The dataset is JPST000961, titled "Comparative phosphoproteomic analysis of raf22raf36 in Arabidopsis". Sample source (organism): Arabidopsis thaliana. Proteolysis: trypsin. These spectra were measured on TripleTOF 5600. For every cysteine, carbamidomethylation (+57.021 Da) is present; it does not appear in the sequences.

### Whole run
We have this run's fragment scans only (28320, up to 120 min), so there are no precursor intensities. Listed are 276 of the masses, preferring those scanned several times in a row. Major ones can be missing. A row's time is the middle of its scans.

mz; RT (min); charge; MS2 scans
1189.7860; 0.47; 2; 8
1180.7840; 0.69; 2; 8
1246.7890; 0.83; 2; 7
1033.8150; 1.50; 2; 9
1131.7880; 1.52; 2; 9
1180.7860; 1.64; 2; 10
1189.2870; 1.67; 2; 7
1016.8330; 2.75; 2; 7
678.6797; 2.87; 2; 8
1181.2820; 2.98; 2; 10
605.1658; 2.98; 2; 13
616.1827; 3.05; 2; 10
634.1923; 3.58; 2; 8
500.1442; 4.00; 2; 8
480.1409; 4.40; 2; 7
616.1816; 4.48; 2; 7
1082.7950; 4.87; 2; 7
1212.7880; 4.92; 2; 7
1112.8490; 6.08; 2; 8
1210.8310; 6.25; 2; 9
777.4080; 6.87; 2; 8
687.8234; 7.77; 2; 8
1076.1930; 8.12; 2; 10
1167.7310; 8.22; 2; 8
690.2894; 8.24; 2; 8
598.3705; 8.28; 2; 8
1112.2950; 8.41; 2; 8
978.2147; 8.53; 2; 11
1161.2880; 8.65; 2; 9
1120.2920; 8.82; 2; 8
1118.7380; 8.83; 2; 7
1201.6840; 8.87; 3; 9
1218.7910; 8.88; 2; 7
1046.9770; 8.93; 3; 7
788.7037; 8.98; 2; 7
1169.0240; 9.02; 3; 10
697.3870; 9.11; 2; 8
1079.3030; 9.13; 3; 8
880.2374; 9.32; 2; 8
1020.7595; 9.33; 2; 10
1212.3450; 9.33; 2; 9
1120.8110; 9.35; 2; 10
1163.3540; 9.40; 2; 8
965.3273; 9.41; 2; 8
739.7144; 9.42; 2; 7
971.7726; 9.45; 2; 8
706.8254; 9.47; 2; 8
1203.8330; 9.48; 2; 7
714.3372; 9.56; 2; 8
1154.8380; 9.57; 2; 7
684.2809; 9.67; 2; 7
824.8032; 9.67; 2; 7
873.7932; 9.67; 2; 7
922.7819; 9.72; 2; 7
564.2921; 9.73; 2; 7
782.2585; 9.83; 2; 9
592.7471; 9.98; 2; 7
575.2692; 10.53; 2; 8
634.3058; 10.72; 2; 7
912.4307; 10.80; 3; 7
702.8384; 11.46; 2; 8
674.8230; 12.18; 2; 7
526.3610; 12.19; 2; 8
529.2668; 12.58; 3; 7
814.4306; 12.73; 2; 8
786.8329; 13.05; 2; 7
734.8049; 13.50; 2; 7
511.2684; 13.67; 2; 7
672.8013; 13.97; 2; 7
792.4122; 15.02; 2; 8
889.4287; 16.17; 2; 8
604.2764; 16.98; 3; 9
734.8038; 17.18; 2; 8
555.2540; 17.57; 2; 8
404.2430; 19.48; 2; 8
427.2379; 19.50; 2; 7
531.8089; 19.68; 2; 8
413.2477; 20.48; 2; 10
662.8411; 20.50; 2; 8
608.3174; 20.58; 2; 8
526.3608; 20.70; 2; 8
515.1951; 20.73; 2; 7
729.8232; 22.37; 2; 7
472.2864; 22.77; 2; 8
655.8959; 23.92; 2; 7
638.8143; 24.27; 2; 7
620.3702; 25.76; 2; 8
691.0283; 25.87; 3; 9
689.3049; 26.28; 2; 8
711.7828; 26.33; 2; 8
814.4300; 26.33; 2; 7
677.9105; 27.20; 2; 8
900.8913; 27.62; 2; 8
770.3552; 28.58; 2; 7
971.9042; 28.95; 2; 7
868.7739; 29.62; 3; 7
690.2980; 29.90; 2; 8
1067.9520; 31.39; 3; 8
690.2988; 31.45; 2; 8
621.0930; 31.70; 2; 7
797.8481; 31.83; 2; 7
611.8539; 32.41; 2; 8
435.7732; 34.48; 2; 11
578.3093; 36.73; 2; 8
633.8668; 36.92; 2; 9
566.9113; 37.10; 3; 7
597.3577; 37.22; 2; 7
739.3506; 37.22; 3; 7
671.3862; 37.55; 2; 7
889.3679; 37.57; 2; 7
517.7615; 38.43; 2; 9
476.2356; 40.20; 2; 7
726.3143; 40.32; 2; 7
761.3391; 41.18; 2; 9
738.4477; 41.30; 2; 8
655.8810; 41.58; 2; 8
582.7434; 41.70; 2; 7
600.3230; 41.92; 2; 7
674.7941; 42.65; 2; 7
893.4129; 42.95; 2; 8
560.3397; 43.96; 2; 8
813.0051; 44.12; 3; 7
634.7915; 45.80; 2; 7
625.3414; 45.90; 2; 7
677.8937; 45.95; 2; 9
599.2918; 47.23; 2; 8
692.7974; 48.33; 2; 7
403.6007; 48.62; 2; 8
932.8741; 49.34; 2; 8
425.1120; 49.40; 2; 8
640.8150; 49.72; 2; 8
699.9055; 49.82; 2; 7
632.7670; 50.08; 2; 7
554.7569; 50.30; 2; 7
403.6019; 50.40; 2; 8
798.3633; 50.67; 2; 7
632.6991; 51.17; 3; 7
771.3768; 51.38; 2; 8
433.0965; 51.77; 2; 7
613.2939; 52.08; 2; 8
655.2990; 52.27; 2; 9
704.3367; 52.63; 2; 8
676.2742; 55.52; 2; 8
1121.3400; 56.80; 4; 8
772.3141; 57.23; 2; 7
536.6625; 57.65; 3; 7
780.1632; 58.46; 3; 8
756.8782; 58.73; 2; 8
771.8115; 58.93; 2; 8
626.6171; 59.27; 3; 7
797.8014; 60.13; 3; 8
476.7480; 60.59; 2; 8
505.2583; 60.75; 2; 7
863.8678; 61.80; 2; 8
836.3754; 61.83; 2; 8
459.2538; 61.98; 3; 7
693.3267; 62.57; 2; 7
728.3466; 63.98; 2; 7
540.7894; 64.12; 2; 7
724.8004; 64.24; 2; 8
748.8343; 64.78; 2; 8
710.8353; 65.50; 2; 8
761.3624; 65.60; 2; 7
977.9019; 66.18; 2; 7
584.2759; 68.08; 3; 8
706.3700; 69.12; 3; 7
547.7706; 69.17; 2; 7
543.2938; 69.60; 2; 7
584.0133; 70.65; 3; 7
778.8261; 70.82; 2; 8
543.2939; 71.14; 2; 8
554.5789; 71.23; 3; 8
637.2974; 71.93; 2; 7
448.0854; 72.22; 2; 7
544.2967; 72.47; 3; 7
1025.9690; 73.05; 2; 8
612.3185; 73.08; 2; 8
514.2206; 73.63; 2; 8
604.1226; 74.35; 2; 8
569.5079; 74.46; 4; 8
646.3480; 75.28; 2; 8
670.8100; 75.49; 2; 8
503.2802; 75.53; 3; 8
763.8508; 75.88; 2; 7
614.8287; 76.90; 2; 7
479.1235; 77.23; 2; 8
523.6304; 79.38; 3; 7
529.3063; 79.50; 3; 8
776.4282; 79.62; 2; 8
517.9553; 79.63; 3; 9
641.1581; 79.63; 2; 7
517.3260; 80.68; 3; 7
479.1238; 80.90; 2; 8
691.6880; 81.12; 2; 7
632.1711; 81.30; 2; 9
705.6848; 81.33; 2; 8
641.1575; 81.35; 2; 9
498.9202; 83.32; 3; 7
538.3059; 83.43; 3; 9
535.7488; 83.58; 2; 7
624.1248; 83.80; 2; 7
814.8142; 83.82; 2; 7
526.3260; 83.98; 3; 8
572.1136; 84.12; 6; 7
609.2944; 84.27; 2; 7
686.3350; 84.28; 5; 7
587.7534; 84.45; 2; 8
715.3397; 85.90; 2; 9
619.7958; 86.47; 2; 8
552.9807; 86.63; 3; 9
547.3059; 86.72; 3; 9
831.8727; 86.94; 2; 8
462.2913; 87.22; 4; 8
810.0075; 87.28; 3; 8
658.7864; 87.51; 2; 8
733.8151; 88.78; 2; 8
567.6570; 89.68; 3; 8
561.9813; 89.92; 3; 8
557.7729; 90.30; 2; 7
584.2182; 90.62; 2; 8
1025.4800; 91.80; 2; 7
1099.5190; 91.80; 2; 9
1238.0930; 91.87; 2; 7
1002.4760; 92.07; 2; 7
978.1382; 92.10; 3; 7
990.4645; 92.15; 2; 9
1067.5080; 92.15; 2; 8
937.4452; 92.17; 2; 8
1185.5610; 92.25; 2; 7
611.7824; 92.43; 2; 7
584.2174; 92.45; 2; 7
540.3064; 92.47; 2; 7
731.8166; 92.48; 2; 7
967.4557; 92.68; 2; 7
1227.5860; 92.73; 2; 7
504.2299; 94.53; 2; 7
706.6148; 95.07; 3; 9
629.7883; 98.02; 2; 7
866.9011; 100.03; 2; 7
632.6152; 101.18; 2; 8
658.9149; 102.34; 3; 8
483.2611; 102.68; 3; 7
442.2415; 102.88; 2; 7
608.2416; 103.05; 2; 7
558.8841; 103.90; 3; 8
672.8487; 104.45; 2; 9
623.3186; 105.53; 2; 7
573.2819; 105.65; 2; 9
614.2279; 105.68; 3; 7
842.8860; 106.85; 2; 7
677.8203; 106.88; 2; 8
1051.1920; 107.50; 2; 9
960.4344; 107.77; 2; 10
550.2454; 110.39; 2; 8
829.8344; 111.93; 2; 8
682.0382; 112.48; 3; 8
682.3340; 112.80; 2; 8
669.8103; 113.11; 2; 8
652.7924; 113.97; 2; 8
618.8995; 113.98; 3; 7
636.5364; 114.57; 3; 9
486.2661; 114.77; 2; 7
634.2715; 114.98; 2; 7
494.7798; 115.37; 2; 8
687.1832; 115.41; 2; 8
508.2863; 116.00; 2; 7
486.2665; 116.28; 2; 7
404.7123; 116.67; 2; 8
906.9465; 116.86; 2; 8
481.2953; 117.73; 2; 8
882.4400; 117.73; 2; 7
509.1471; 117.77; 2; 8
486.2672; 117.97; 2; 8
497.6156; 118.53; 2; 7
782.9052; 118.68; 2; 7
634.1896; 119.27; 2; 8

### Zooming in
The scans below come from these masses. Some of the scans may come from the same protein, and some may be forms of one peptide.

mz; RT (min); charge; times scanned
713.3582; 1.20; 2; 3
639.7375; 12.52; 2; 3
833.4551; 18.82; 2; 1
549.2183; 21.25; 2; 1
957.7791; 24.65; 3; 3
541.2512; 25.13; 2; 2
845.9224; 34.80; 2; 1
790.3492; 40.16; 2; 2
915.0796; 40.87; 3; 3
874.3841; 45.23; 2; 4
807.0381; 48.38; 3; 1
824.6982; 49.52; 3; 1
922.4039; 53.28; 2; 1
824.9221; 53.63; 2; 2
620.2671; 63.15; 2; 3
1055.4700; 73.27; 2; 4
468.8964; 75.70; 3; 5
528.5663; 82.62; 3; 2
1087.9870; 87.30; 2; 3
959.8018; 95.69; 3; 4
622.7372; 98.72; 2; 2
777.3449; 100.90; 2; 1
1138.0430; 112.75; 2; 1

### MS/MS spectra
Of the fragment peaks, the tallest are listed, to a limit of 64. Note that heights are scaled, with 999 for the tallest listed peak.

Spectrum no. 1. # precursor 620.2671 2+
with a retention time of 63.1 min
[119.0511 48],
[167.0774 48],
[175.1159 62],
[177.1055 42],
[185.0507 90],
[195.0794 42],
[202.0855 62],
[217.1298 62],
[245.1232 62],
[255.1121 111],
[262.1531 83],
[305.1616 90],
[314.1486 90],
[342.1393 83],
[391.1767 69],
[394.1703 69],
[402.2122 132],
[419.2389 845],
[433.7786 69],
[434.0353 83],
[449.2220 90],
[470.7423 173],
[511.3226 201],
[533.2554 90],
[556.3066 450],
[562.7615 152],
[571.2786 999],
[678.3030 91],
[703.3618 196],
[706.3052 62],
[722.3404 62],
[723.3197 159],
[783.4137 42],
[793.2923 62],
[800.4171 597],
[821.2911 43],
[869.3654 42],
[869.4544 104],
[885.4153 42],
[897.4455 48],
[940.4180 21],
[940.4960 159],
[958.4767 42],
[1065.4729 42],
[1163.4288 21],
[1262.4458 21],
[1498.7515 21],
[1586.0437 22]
Annotation:
y1 175.12
y3 419.24
y4 556.31
y5 703.36
y6 800.42
b2 202.09
b7 821.29
y2-NH3 305.16
y3-NH3 402.21
y7-H3PO4 869.45
y8-H3PO4 940.50
y8-H3PO4^2 470.74
b3-H2O 255.11
b4-H3PO4 342.14
b7-H3PO4 723.32
a3 245.12
prec-H3PO4^2 571.28
Sequences that fit: {"SNAS[+79.9663]PFHPFR": "fairly high", "S[+79.9663]NASPFHPFR": "very low"}
Localization is not certain.
Source protein: Phospholipase-like protein (PEARLI 4) family protein (At4g38550, A0A1P8B5D8)

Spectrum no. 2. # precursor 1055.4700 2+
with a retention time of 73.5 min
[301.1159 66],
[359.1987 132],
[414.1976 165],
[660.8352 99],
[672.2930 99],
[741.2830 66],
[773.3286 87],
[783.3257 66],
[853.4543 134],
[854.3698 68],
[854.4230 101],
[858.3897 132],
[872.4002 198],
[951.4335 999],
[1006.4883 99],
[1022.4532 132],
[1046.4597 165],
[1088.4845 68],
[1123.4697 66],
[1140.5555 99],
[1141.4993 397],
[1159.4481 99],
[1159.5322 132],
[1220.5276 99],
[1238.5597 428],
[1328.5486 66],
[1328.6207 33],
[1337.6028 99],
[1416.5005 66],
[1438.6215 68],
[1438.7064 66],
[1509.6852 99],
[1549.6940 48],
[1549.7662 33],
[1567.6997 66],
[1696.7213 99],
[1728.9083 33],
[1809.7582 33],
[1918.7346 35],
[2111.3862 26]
Annotation:
y3 359.20
y7 783.33
y8 854.37
y9 951.43
y10 1022.45
y12 1238.56
y13 1337.60
y15 1567.70
y16 1696.72
b3 301.12
b4 414.20
b6 672.29
b7 773.33
b8 872.40
b10 1088.48
b11 1159.53
y9-H3PO4 853.45
y12-H3PO4 1140.56
y12-H2O 1220.53
y15-H2O 1549.69
b11-H2O 1141.50
b15-H2O 1509.69
prec-H3PO4^2 1006.49
prec-H2O^2 1046.46
Sequences that fit: {"DGQIEETVDTAPASLGS[+79.9663]PSR": "fairly high", "DGQIEETVDTAPAS[+79.9663]LGSPSR": "very low"}
Localization is not certain.
Source protein: tRNA-dihydrouridine(16/17) synthase [NAD(P)(+)] (At5g67220, A0A178U7R5)

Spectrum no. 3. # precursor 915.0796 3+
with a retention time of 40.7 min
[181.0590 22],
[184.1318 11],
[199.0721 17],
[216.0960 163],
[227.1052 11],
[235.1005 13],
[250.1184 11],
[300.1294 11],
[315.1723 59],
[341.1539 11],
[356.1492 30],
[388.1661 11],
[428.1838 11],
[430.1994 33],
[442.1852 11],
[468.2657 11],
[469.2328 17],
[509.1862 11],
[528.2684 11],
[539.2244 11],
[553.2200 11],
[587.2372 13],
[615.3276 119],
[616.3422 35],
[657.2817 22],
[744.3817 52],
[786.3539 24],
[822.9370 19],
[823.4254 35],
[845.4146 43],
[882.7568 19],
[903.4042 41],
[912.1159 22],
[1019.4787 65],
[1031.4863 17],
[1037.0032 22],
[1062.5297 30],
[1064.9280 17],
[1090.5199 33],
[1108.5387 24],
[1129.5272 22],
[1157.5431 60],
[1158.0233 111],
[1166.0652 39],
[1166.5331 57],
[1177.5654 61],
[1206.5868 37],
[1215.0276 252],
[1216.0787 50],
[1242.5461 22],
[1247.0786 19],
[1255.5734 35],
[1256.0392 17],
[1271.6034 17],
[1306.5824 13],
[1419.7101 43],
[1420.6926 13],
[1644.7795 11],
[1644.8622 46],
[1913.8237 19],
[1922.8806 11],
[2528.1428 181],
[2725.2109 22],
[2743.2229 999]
Annotation:
y5 615.33
y6 744.38
y7 845.41
y9 1019.48
y10 1090.52
y11 1177.57
y12 1306.58
y13 1419.71
y15 1644.86
y15^2 822.94
y21^2 1157.54
y22^2 1215.03
y23 2528.14
b2 216.10
b3 315.17
b4 430.20
b23^2 1242.55
y17-NH3 1922.88
y21-H3PO4^2 1108.54
y22-H3PO4^2 1166.07
y23-H2O^2 1255.57
y23-NH3^2 1256.04
b2-NH3 199.07
b7-H2O 657.28
prec 2743.22
internal-EP 227.11
internal-EPE 356.15
internal-PEEL 469.23
Sequences that fit: {"SQVDGSTEQS[+79.9663]PKLESASSTEPEELK": "low", "SQVDGS[+79.9663]TEQSPKLESASSTEPEELK": "very low", "SQVDGST[+79.9663]EQSPKLESASSTEPEELK": "very low"}
Localization is not certain.
Source protein: Pre-mRNA-processing factor 39-1 (PRP39-1, Q93ZR3)

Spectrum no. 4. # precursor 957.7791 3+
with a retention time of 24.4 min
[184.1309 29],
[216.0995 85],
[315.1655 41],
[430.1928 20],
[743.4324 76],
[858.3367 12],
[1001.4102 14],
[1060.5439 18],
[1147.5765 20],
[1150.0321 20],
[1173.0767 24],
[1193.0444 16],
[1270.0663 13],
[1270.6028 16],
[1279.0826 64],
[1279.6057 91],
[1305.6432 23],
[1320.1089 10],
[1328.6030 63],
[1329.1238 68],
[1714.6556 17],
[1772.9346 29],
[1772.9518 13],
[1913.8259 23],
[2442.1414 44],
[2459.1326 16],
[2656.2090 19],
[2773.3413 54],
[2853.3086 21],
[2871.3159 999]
Annotation:
y6 743.43
y9 1060.54
y10 1147.58
y12 1305.64
y16 1772.93
y21^2 1193.04
y22 2442.14
y23^2 1279.08
y24 2656.21
y24^2 1328.60
b2 216.10
b3 315.17
b4 430.19
y23-H3PO4 2459.13
y23-H2O^2 1270.07
y24-H3PO4^2 1279.61
y24-NH3^2 1320.11
b10-H3PO4 1001.41
prec 2871.32
Sequences that fit: {"SQVDGSTEQS[+79.9663]PKLESASSTEPEELKK": "low", "SQVDGS[+79.9663]TEQSPKLESASSTEPEELKK": "very low", "SQVDGST[+79.9663]EQSPKLESASSTEPEELKK": "very low"}
Localization is not certain.
Source protein: Pre-mRNA-processing factor 39-1 (PRP39-1, Q93ZR3)

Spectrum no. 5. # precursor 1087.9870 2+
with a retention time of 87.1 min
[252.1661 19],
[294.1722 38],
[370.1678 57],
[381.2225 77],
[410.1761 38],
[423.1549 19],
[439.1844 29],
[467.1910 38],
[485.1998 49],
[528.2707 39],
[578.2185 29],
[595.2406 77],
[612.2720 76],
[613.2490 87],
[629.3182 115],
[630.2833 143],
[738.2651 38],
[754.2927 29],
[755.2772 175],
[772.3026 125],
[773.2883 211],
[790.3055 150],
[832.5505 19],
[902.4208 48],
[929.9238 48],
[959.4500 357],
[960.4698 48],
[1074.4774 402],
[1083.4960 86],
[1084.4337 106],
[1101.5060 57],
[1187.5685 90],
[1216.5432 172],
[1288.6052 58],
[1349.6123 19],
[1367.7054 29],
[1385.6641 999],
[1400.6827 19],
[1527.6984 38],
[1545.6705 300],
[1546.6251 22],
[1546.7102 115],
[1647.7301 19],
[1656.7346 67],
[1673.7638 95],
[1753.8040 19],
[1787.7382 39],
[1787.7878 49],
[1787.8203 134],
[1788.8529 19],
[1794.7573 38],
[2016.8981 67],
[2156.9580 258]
Annotation:
y5 629.32
y8 902.42
y9 959.45
y10 1074.48
y11 1187.57
y12 1288.61
y13 1385.66
y14 1545.67
y15 1673.76
y16 1787.79
y17^2 929.92
y19 2016.90
b7 630.28
b8 790.31
b11 1101.51
b12 1216.54
b16 1546.63
b18 1794.76
y14-H2O 1527.70
y15-NH3 1656.73
b5-H2O 370.17
b6-NH3 485.20
b7-H2O 612.27
b7-NH3 613.25
b8-H2O 772.30
b8-NH3 773.29
b11-H2O 1083.50
Sequences that fit: {"GTGTANQCPTIDGGSETFSFK": "high"}
Source protein: Oxygen-evolving enhancer protein 1-1, chloroplastic (PSBO1, P23321) (or a close relative)

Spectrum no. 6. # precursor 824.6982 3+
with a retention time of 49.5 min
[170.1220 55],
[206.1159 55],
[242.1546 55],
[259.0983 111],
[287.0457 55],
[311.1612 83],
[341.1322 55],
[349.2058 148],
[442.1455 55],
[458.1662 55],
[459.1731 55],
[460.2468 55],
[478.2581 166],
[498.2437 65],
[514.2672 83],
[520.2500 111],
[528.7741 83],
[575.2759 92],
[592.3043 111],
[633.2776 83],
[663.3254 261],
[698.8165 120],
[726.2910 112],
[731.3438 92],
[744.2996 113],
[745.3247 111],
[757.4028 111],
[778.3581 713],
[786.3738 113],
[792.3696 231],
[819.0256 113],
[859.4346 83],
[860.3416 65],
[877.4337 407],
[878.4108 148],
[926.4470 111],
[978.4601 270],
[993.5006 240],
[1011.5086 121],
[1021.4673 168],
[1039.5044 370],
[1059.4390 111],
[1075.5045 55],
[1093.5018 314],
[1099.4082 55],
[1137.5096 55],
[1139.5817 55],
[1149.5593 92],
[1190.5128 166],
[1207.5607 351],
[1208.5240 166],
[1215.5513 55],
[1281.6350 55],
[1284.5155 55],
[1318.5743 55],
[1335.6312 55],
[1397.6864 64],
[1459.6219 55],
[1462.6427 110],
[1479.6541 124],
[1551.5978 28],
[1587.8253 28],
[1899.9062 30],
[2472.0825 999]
Annotation:
y3 349.21
y4 478.26
y5 592.30
y6 663.33
y7 778.36
y8 877.43
y9 978.46
y10 1093.50
y11 1207.56
y12 1335.63
b2 259.10
b4 514.27
b9 1137.51
b10^2 633.28
y4-H2O 460.25
y5-NH3 575.28
y8-H2O 859.43
y10-H2O 1075.50
y11-NH3 1190.51
y12-NH3 1318.57
b6-H2O 726.29
b9-H3PO4 1039.50
b9-H3PO4^2 520.25
b11-H3PO4 1281.64
b12-H3PO4^2 698.82
prec-NH3^3 819.03
prec 2472.08
Sequences that fit: {"EEVRDDIS[+79.9663]LQNDTVDANETTK": "high"}
Source protein: Uncharacterized protein (At1g24160, A0A654EEG3)

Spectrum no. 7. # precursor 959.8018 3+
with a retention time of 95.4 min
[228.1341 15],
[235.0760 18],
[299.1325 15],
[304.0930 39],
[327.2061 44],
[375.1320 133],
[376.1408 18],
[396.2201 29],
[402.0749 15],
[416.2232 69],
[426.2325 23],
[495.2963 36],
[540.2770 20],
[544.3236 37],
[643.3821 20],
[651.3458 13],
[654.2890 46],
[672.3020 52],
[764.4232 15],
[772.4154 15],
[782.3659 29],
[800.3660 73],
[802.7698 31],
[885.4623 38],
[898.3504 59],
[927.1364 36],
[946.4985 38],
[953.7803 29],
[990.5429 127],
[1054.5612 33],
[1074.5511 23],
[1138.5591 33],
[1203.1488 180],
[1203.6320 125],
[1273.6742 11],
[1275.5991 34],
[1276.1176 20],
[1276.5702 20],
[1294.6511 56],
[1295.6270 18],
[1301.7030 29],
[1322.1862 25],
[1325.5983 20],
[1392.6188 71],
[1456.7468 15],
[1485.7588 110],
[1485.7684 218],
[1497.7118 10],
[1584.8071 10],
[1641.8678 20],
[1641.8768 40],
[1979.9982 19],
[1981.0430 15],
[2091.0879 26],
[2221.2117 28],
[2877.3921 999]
Annotation:
y4 416.22
y5 544.32
y6 643.38
y9 946.50
y10 1074.55
y13 1301.70
y13^2 651.35
y15 1485.77
y16 1584.81
y17 1641.87
y18^2 885.46
y20^2 990.54
y21^2 1054.56
y22 2221.21
y24^2 1203.15
y26^2 1322.19
b2 235.08
b3 402.07
b8 898.35
b13 1392.62
y21-NH3 2091.09
b3-H3PO4 304.09
b4-H3PO4 375.13
b7-H3PO4 672.30
b8-H3PO4 800.37
b11-H3PO4 1138.56
b13-H3PO4 1294.65
prec-H3PO4^3 927.14
prec-H2O^3 953.78
prec 2877.39
internal-GGL 228.13
internal-PLQGV 495.30
internal-PSGGLQ 540.28
Sequences that fit: {"SM[+15.9949]S[+79.9663]APSLQPLQGVPSGGLQSSEVKPSGR": "fairly high", "S[+79.9663]M[+15.9949]SAPSLQPLQGVPSGGLQSSEVKPSGR": "very low"}
Localization is not certain.
Source protein: NIG (AXX17_At4g15140, A0A178V2M7)

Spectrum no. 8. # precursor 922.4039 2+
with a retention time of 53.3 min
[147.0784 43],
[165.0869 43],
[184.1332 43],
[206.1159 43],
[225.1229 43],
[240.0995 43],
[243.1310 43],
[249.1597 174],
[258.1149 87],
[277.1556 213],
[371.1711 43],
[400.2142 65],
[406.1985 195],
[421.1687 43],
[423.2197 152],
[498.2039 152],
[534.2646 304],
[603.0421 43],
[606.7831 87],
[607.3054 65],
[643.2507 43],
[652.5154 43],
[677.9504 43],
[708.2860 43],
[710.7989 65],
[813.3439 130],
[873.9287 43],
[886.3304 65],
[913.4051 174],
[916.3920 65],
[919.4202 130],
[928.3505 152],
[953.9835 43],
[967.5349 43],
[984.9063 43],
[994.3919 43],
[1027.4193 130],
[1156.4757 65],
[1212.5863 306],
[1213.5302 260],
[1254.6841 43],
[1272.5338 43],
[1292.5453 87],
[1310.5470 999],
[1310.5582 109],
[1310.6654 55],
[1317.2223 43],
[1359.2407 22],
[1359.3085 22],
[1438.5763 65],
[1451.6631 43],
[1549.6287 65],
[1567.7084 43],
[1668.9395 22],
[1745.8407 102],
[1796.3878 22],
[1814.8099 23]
Annotation:
y4 498.20
y7 813.34
y8 928.35
y9 1027.42
y10 1156.48
y12 1310.55
b2 277.16
b3 406.20
b4 534.26
y4-H3PO4 400.21
y6-H2O 708.29
y12-H3PO4 1212.59
y12-H2O 1292.55
y12-H3PO4^2 606.78
y13-H2O^2 710.80
y14-H2O 1549.63
a2 249.16
prec-H2O^2 913.41
Sequences that fit: {"LYEQPGEVDSLDSPS[+79.9663]K": "low", "LYEQPGEVDSLDS[+79.9663]PSK": "low"}
Localization is not certain.
Source protein: Alpha/beta-Hydrolases superfamily protein (At4g25770, F4JTD8)

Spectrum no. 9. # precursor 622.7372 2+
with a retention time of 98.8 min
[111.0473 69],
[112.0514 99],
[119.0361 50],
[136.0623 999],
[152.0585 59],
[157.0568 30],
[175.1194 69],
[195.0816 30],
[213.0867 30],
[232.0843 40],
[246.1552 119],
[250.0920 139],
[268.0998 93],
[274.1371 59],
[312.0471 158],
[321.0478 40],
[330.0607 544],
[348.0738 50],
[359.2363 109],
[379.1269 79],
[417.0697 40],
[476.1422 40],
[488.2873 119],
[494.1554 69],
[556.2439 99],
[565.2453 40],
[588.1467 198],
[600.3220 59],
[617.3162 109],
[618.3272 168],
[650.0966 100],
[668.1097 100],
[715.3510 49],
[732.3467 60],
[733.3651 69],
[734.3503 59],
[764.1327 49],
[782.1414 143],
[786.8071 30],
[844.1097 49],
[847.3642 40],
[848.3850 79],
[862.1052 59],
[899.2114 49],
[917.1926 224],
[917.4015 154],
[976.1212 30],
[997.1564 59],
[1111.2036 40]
Annotation:
y1 175.12
y2 246.16
y3 359.24
y4 488.29
y5 617.32
y6 732.35
y7 847.36
y8-NH3 917.40
b2-H3PO4 213.09
Sequences that fit: {"ET[+79.9663]SDDEELAR": "low", "ETS[+79.9663]DDEELAR": "low"}
Localization is not certain.
Source protein: At1g80930/F23A5_23 (At1g80930, Q9SAG7)

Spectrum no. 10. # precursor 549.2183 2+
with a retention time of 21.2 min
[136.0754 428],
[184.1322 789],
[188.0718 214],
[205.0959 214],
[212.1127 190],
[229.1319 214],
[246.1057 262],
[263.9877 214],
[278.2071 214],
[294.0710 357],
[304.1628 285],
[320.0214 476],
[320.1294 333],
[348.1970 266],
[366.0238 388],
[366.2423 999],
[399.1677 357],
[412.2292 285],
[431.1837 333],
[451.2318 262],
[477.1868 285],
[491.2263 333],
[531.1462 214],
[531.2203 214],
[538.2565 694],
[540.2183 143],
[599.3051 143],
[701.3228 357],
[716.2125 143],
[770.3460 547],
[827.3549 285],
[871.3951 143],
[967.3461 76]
Annotation:
y2 304.16
y3 451.23
y4 538.26
y5 701.32
y6-H3PO4 770.35
y7-H3PO4 871.40
prec-H2O^2 540.22
immonium Y 136.08
Sequences that fit: {"QTS[+79.9663]YSFER": "fairly high", "QT[+79.9663]SYSFER": "very low"}
Localization is not certain.
Source protein: RNA helicase (AXX17_At2g45090, A0A178VTT4)

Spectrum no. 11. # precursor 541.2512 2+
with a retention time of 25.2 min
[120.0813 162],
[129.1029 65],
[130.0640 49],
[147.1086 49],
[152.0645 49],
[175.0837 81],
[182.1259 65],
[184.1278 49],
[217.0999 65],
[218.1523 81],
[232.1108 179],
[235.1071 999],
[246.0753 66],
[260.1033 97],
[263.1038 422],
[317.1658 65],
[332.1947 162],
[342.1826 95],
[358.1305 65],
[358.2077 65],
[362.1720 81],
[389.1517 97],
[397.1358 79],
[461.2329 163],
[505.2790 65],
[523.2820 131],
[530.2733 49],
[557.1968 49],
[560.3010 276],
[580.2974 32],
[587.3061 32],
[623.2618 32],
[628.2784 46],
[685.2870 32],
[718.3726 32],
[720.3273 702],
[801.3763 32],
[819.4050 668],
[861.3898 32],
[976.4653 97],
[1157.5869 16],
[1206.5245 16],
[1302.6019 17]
Annotation:
y2 218.15
y3 332.19
y4 461.23
y5 560.30
y6 720.33
y7 819.41
b2 263.10
b3 362.17
y1-H2O 129.10
a2 235.11
internal-CVE 389.15
immonium F 120.08
Sequences that fit: {"DFVCVENAK": "high"}
Source protein: glucose-6-phosphate 1-epimerase (At5g66530, Q9FJY6)

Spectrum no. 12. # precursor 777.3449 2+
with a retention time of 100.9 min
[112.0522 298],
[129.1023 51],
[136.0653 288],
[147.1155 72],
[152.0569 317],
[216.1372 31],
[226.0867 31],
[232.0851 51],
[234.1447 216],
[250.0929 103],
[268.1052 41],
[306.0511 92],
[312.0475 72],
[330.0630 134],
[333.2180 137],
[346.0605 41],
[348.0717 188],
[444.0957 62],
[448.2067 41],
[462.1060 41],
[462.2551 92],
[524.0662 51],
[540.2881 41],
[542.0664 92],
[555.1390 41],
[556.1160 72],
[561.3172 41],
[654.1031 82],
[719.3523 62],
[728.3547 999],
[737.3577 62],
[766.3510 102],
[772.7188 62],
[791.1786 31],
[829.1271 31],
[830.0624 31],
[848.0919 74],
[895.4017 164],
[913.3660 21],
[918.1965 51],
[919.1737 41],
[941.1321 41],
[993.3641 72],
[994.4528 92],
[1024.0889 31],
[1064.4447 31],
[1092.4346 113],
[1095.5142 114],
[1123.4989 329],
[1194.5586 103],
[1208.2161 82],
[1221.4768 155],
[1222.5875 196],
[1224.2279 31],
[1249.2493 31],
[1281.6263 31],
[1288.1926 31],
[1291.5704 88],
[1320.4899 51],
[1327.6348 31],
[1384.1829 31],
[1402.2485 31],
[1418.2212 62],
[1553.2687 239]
Annotation:
y2 234.14
y4 462.26
b8 993.36
b9 1092.43
b10 1221.48
y1-H2O 129.10
y2-H2O 216.14
b7-H3PO4 766.35
b9-H3PO4 994.45
b10-H3PO4 1123.50
a9 1064.44
prec-H3PO4^2 728.35
Sequences that fit: {"RGPQEES[+79.9663]EVEVSK": "high"}
Source protein: RAN GTPase-activating protein 1 (RANGAP1, Q9LE82)

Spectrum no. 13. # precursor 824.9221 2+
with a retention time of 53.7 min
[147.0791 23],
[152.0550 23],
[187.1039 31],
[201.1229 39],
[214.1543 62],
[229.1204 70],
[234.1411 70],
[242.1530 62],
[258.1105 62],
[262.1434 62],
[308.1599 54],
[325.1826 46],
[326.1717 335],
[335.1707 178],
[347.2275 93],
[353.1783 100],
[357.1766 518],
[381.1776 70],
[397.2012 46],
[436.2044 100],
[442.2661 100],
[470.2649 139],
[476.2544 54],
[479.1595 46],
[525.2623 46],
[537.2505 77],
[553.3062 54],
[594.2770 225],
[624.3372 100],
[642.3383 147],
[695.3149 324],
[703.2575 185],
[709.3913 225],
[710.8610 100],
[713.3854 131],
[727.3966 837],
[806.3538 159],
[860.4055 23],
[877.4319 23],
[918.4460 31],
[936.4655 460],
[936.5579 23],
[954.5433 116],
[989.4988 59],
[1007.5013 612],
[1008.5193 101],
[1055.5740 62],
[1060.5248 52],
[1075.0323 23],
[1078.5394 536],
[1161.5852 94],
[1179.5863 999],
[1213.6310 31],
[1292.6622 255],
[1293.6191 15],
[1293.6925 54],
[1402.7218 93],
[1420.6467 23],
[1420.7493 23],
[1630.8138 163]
Annotation:
y2 262.14
y4 436.20
y5 537.25
y6 594.28
y7 695.31
y9 936.47
y10 1007.50
y11 1078.54
y12 1179.59
y13 1292.66
y14 1420.75
y14^2 710.86
b2 229.12
b3 357.18
b4 470.26
b6 642.34
b7 713.39
b9 954.54
b10 1055.57
b12 1213.63
y8-NH3 806.35
y9-H2O 918.45
y10-H2O 989.50
y11-H2O 1060.52
y12-H2O 1161.59
y14-H2O 1402.72
b5-H2O 553.31
b6-H2O 624.34
a2 201.12
a4 442.27
internal-EQ 258.11
Sequences that fit: {"VEQITAALQTGTSSDK": "high"}
Source protein: Beta carbonic anhydrase 1, chloroplastic (BCA1, P27140)

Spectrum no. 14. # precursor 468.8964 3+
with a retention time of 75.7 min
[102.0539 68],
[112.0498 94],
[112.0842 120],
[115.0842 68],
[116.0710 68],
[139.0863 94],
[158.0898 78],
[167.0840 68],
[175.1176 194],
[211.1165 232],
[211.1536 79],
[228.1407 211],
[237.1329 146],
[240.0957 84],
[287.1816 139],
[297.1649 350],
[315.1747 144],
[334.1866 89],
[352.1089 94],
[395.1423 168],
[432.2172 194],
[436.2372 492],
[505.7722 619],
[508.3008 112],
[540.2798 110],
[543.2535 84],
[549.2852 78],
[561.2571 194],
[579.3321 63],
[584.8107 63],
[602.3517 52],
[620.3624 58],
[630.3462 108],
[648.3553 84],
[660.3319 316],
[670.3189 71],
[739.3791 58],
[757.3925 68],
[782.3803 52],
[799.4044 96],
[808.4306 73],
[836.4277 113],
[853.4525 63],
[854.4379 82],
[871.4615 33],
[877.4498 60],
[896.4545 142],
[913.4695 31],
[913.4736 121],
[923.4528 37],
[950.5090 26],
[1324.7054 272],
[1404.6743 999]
Annotation:
y1 175.12
y3 432.22
y4 561.26
y5 660.33
y7 913.47
y8^2 505.77
b2 228.14
b3 395.14
y1-NH3 158.09
y4-H2O 543.25
y6-NH3 799.40
y7-NH3 896.45
y9-H3PO4^2 540.28
b2-NH3 211.12
b3-H3PO4 297.16
prec-H3PO4^3 436.24
immonium E 102.05
Sequences that fit: {"ARS[+79.9663]PPRVEQER": "high"}
Source protein: ADP-ribosylation factor GTPase-activating protein AGD5 (AGD5, Q9FL69)

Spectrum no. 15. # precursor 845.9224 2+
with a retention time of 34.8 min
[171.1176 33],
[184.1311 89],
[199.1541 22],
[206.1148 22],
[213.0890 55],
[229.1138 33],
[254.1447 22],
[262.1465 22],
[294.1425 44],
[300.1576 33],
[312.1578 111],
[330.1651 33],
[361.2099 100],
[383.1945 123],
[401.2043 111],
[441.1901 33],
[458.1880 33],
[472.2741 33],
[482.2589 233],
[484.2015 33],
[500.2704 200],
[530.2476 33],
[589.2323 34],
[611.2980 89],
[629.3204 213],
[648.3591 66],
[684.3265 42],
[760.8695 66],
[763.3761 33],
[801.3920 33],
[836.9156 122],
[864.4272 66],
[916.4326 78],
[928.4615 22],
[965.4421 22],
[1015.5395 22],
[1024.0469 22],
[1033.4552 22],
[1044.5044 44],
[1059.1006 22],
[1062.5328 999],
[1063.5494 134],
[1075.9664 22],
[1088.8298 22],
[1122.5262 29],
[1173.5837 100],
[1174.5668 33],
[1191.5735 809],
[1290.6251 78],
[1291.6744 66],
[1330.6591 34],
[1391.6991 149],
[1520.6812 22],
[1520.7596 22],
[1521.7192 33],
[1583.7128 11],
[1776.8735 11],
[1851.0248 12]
Annotation:
y3 361.21
y6 648.36
y7 763.38
y8 864.43
y10 1062.53
y11 1191.57
y12 1290.63
y13 1391.70
y14 1520.76
y14^2 760.87
b3 300.16
b4 401.20
b5 500.27
b6 629.32
b9 928.46
b13 1330.66
y10-H2O 1044.50
y11-H2O 1173.58
y11-NH3 1174.57
y15-H2O^2 801.39
b4-H2O 383.19
b5-H2O 482.26
b6-H2O 611.30
a5 472.27
prec-H2O^2 836.92
internal-VET-H2O 312.16
internal-VET 330.17
Sequences that fit: {"AVETVEPTTDSSIVDK": "high"}
Source protein: Transketolase-1, chloroplastic (TKL-1, Q8RWV0)

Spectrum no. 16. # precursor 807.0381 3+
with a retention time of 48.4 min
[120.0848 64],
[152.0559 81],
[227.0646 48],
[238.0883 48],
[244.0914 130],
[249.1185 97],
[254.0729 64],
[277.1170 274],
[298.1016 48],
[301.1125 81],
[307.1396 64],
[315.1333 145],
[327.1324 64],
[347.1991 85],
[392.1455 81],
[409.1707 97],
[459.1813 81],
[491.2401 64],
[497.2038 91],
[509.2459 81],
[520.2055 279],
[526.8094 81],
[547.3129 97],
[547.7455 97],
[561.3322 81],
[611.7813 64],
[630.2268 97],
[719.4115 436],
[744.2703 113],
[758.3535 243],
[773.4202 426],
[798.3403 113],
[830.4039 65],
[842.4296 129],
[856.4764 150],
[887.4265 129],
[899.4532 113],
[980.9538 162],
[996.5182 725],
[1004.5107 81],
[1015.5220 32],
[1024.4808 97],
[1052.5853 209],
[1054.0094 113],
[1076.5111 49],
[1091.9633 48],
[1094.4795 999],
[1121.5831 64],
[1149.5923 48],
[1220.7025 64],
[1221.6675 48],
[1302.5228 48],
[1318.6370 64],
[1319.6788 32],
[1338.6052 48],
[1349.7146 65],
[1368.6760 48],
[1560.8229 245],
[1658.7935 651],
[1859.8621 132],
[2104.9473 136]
Annotation:
y5 561.33
y7 719.41
y8 856.48
y10 1052.59
y12 1318.64
y15 1658.79
y17 1859.86
y18^2 980.95
y19^2 1024.48
y20 2104.95
b3 315.13
b5 459.18
y15-H3PO4 1560.82
b3-NH3 298.10
b7-NH3 630.23
b8-NH3 744.27
internal-NEG 301.11
internal-NPD 327.13
Sequences that fit: {"ANEGSTSNPDQVS[+79.9663]PVHSATTALR": "fairly high"}
Source protein: Chromatin structure-remodeling complex protein SYD (SYD, F4IHS2)

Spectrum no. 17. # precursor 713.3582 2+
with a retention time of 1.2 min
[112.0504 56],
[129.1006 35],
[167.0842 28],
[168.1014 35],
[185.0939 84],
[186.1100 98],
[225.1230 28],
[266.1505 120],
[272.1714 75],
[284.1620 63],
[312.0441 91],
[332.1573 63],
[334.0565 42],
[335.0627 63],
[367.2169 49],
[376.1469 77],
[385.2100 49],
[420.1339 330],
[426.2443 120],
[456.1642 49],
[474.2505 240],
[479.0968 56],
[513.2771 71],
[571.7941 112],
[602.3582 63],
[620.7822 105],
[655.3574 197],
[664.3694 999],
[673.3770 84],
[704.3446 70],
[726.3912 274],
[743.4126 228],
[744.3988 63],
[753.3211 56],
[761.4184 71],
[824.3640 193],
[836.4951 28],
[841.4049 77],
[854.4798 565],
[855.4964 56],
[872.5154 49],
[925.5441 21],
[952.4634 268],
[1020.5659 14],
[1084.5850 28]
Annotation:
y5 474.25
y6 602.36
y7 673.38
b7 753.32
b8 824.36
b9 952.46
y12-H3PO4 1084.59
b4-H3PO4 426.24
b5-H3PO4 513.28
b7-H3PO4 655.36
b8-H3PO4 726.39
b9-H3PO4 854.48
prec-H3PO4^2 664.37
prec-H2O^2 704.34
Sequences that fit: {"SRLS[+79.9663]SAAAKPSVTA": "low", "SRLSS[+79.9663]AAAKPSVTA": "very low", "S[+79.9663]RLSSAAAKPSVTA": "very low"}
Localization is not certain.
Source protein: Small ribosomal subunit protein eS6z (RPS6A, O48549)

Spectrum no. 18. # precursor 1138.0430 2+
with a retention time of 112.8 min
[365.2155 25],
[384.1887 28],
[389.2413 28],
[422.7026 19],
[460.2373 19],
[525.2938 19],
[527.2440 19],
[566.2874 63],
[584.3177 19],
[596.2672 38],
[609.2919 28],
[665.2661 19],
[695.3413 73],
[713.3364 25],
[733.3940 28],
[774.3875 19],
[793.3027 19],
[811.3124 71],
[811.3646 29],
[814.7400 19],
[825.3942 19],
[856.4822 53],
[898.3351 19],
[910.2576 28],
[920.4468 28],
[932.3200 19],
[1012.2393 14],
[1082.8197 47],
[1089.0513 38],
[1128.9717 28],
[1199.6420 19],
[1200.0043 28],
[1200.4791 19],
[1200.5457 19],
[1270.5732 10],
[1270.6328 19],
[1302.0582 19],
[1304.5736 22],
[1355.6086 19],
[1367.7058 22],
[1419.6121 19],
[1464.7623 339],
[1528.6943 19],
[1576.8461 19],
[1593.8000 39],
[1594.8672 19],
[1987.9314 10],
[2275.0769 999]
Annotation:
y3 389.24
y7 856.48
y11 1270.63
y12 1367.71
y13 1464.76
y14 1593.80
b7 811.31
b12 1304.57
b13 1419.61
b4-H2O 384.19
b6-NH3 665.27
b7-H3PO4 713.34
b7-H2O 793.30
prec-H3PO4^2 1089.05
prec 2275.08
internal-PPAV 365.22
internal-PPAVED 609.29
Sequences that fit: {"VSSQS[+79.9663]IEPPAVEDPQIELEK": "very low", "VS[+79.9663]SQSIEPPAVEDPQIELEK": "very low", "VSS[+79.9663]QSIEPPAVEDPQIELEK": "very low"}
Localization is not certain.
Source protein: Protein IQ-DOMAIN 31 (IQD31, Q8L4D8)

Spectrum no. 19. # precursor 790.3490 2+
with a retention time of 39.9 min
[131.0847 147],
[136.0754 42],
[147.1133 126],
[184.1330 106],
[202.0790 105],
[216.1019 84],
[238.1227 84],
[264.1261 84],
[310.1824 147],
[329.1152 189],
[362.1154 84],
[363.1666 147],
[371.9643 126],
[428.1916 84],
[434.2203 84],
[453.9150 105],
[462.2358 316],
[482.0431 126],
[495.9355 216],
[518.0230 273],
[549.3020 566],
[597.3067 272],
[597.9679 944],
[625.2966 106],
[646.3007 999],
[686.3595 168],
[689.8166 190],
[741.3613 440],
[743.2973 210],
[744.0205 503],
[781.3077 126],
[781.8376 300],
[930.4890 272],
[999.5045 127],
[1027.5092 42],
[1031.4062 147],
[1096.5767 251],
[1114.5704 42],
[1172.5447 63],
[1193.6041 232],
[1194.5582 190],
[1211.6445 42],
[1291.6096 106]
Annotation:
y1 147.11
y2 310.18
y5 549.30
y6 686.36
y8 930.49
y10 1194.56
y11 1291.61
y11^2 646.30
y12^2 689.82
b2 202.08
b9 1031.41
y9-H3PO4 999.50
y10-H3PO4 1096.58
y11-H3PO4 1193.60
y11-H3PO4^2 597.31
b12-H3PO4 1172.54
prec-H3PO4^2 741.36
prec-NH3^2 781.84
internal-PPS[+79.9663] 362.12
internal-PPS[+79.9663]PFH 743.30
immonium Y 136.08
Sequences that fit: {"NSSPPS[+79.9663]PFHPAAYK": "high"}
Source protein: Phospholipase-like protein (PEARLI 4) family protein (At4g38550, A0A1P8B5D8)

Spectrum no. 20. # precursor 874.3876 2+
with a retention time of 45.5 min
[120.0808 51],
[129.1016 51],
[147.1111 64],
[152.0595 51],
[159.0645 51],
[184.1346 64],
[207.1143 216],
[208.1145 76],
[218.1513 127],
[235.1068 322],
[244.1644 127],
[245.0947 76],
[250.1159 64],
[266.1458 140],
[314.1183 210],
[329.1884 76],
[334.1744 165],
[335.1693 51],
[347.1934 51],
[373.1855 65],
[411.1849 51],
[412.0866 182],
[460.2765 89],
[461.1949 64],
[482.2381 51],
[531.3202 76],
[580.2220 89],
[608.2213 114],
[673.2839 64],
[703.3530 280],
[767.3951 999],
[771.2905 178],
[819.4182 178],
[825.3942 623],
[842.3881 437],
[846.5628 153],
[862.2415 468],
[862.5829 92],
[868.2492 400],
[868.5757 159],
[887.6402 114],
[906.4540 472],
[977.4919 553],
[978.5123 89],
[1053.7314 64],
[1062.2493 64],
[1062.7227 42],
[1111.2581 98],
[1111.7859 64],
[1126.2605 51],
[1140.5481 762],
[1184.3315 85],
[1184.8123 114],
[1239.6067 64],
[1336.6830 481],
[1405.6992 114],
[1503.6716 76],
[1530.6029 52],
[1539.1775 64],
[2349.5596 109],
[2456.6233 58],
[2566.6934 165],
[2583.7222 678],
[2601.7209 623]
Annotation:
y1 147.11
y2 218.15
y3 347.19
y4 460.28
y5 531.32
y8 819.42
y9 906.45
y10 977.49
y11 1140.55
y12 1239.61
y13 1336.68
y14 1503.67
b2 245.09
b3 412.09
b5 608.22
b6 771.29
b14 1530.60
y1-H2O 129.10
y3-H2O 329.19
y14-H3PO4 1405.70
y14-H3PO4^2 703.35
b3-H3PO4 314.12
a5 580.22
prec-H3PO4^2 825.39
prec-CH4SO^2 842.39
internal-YA-CO 207.11
internal-YA 235.11
internal-VYA 334.17
Sequences that fit: {"M[+15.9949]PS[+79.9663]PVYASSSNALEAK": "high"}
Source protein: Protein kinase superfamily protein (AN1_LOCUS10583, A0A654F213)

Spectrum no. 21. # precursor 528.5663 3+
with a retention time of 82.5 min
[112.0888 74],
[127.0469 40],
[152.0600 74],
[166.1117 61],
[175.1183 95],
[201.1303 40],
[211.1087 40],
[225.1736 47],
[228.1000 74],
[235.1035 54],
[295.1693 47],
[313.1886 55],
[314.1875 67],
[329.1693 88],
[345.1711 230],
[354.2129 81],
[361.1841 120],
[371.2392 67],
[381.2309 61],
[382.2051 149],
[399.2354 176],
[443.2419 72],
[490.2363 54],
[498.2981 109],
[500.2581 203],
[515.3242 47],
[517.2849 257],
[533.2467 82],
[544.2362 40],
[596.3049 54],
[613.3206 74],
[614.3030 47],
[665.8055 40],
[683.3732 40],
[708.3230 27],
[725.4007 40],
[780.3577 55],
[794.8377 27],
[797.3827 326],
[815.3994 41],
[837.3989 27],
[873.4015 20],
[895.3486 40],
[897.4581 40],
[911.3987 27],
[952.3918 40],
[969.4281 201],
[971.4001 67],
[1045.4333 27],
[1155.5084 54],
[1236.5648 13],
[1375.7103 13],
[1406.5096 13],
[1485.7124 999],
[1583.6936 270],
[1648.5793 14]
Annotation:
y1 175.12
y2^2 166.11
y4 517.28
y6^2 345.17
b3 399.24
b4 498.30
b5 613.32
b7 895.35
b8 952.39
y2-NH3 314.19
y3-NH3 443.24
y4-NH3 500.26
y5-H2O 614.30
y10-H3PO4^2 544.24
b3-H2O 381.23
b3-NH3 382.21
b5-NH3 596.30
b7-H3PO4 797.38
b9-H3PO4 969.43
b11-H3PO4 1155.51
a3 371.24
Sequences that fit: {"RIEVDS[+79.9663]DGDGERR": "high"}
Source protein: At1g80930/F23A5_23 (At1g80930, Q9SAG7)

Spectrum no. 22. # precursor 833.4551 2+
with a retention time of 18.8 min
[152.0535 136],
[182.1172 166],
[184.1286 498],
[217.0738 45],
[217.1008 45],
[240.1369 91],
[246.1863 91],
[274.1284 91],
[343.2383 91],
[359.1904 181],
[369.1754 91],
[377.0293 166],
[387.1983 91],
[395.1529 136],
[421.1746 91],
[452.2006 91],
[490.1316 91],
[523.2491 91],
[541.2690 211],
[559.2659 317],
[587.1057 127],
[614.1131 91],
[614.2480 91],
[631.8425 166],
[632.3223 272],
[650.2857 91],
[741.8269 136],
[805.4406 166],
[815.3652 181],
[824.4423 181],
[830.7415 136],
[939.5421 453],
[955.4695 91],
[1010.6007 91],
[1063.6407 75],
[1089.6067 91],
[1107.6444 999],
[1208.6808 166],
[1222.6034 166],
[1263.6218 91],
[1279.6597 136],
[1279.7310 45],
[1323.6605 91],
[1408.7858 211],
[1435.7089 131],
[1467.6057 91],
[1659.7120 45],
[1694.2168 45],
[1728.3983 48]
Annotation:
y3 343.24
y9 939.54
y10 1010.60
y11 1107.64
y12 1208.68
y13 1279.73
y14 1408.79
b5 559.27
b13 1323.66
y13-NH3^2 631.84
b2-H2O 240.14
b3-H2O 369.18
b5-H2O 541.27
a3 359.19
prec-H2O^2 824.44
Sequences that fit: {"KEEATPAPAVVETPVK": "fairly high"}
Source protein: Plasma membrane-associated cation-binding protein 1 (PCAP1, Q96262)

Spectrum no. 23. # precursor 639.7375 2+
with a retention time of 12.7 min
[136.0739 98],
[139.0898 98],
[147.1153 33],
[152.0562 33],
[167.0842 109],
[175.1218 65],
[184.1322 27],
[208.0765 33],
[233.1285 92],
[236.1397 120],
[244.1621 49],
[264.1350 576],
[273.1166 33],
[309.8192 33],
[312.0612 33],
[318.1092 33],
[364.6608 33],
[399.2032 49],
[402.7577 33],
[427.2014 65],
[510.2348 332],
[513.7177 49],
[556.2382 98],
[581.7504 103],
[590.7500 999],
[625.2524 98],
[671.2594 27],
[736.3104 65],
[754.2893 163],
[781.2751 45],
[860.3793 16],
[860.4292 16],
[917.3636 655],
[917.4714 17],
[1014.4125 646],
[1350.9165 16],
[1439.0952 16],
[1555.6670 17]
Annotation:
y1 175.12
y4 510.23
y5 625.25
y6 754.29
y7 917.36
y8 1014.41
y9^2 556.24
y2-NH3 273.12
b2-H3PO4 167.08
b3-H3PO4 264.14
b4-H3PO4 427.20
b6-H3PO4 671.26
prec-H3PO4^2 590.75
immonium Y 136.07
Sequences that fit: {"S[+79.9663]PPYEDGYDR": "high"}
Source protein: NIG (AXX17_At4g15140, A0A178V2M7)

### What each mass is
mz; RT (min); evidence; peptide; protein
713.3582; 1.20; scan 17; SRLS[+79.9663]SAAAKPSVTA (site uncertain); RPS6A
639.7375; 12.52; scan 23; S[+79.9663]PPYEDGYDR; NIG (A0A178V2M7)
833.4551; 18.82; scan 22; KEEATPAPAVVETPVK; PCAP1
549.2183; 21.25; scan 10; QTS[+79.9663]YSFER (site uncertain); RNA helicase (A0A178VTT4)
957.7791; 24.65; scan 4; SQVDGSTEQS[+79.9663]PKLESASSTEPEELKK (site uncertain); PRP39-1
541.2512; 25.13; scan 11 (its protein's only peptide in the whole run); DFVCVENAK; glucose-6-phosphate 1-epimerase (Q9FJY6) (rests on one peptide)
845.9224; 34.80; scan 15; AVETVEPTTDSSIVDK; TKL-1
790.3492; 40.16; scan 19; NSSPPS[+79.9663]PFHPAAYK; Phospholipase-like protein (PEARLI 4) family protein (A0A1P8B5D8)
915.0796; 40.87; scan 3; SQVDGSTEQS[+79.9663]PKLESASSTEPEELK (site uncertain); PRP39-1
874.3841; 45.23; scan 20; M[+15.9949]PS[+79.9663]PVYASSSNALEAK; Protein kinase superfamily protein (A0A654F213)
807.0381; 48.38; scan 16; ANEGSTSNPDQVS[+79.9663]PVHSATTALR; SYD
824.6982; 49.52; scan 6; EEVRDDIS[+79.9663]LQNDTVDANETTK; Uncharacterized protein (A0A654EEG3)
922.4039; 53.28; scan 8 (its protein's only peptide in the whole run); LYEQPGEVDSLDSPS[+79.9663]K (site uncertain); Alpha/beta-Hydrolases superfamily protein (F4JTD8) (rests on one peptide)
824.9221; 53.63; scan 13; VEQITAALQTGTSSDK; BCA1
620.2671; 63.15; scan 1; SNAS[+79.9663]PFHPFR (site uncertain); Phospholipase-like protein (PEARLI 4) family protein (A0A1P8B5D8)
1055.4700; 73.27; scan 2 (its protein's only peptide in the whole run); DGQIEETVDTAPASLGS[+79.9663]PSR (site uncertain); tRNA-dihydrouridine(16/17) synthase [NAD(P)(+)] (A0A178U7R5) (rests on one peptide)
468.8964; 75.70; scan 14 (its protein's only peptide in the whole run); ARS[+79.9663]PPRVEQER; AGD5 (rests on one peptide)
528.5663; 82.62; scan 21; RIEVDS[+79.9663]DGDGERR; At1g80930/F23A5_23 (Q9SAG7)
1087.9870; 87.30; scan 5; GTGTANQCPTIDGGSETFSFK; PSBO1 (or a close relative)
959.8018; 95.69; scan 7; SM[+15.9949]S[+79.9663]APSLQPLQGVPSGGLQSSEVKPSGR (site uncertain); NIG (A0A178V2M7)
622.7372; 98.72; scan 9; ET[+79.9663]SDDEELAR (site uncertain); At1g80930/F23A5_23 (Q9SAG7)
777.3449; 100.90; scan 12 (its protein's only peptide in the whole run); RGPQEES[+79.9663]EVEVSK; RANGAP1 (rests on one peptide)
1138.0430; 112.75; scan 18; VSSQS[+79.9663]IEPPAVEDPQIELEK (site uncertain); IQD31

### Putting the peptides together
- Scans 1 and 19: 2 peptides of Phospholipase-like protein (PEARLI 4) family protein (At4g38550, A0A1P8B5D8). These scans cover residues 150-159 and 235-248 of its 649 residues.
- Scans 3 and 4: 2 peptides of Pre-mRNA-processing factor 39-1 (PRP39-1, Q93ZR3). These scans cover residues 295-320 of its 768 residues.
- Scans 7 and 23: 2 peptides of NIG (AXX17_At4g15140, A0A178V2M7). These scans cover residues 143-152 and 405-432 of its 602 residues.
- Scans 9 and 21: 2 peptides of At1g80930/F23A5_23 (At1g80930, Q9SAG7). These scans cover residues 78-87 and 107-119 of its 900 residues.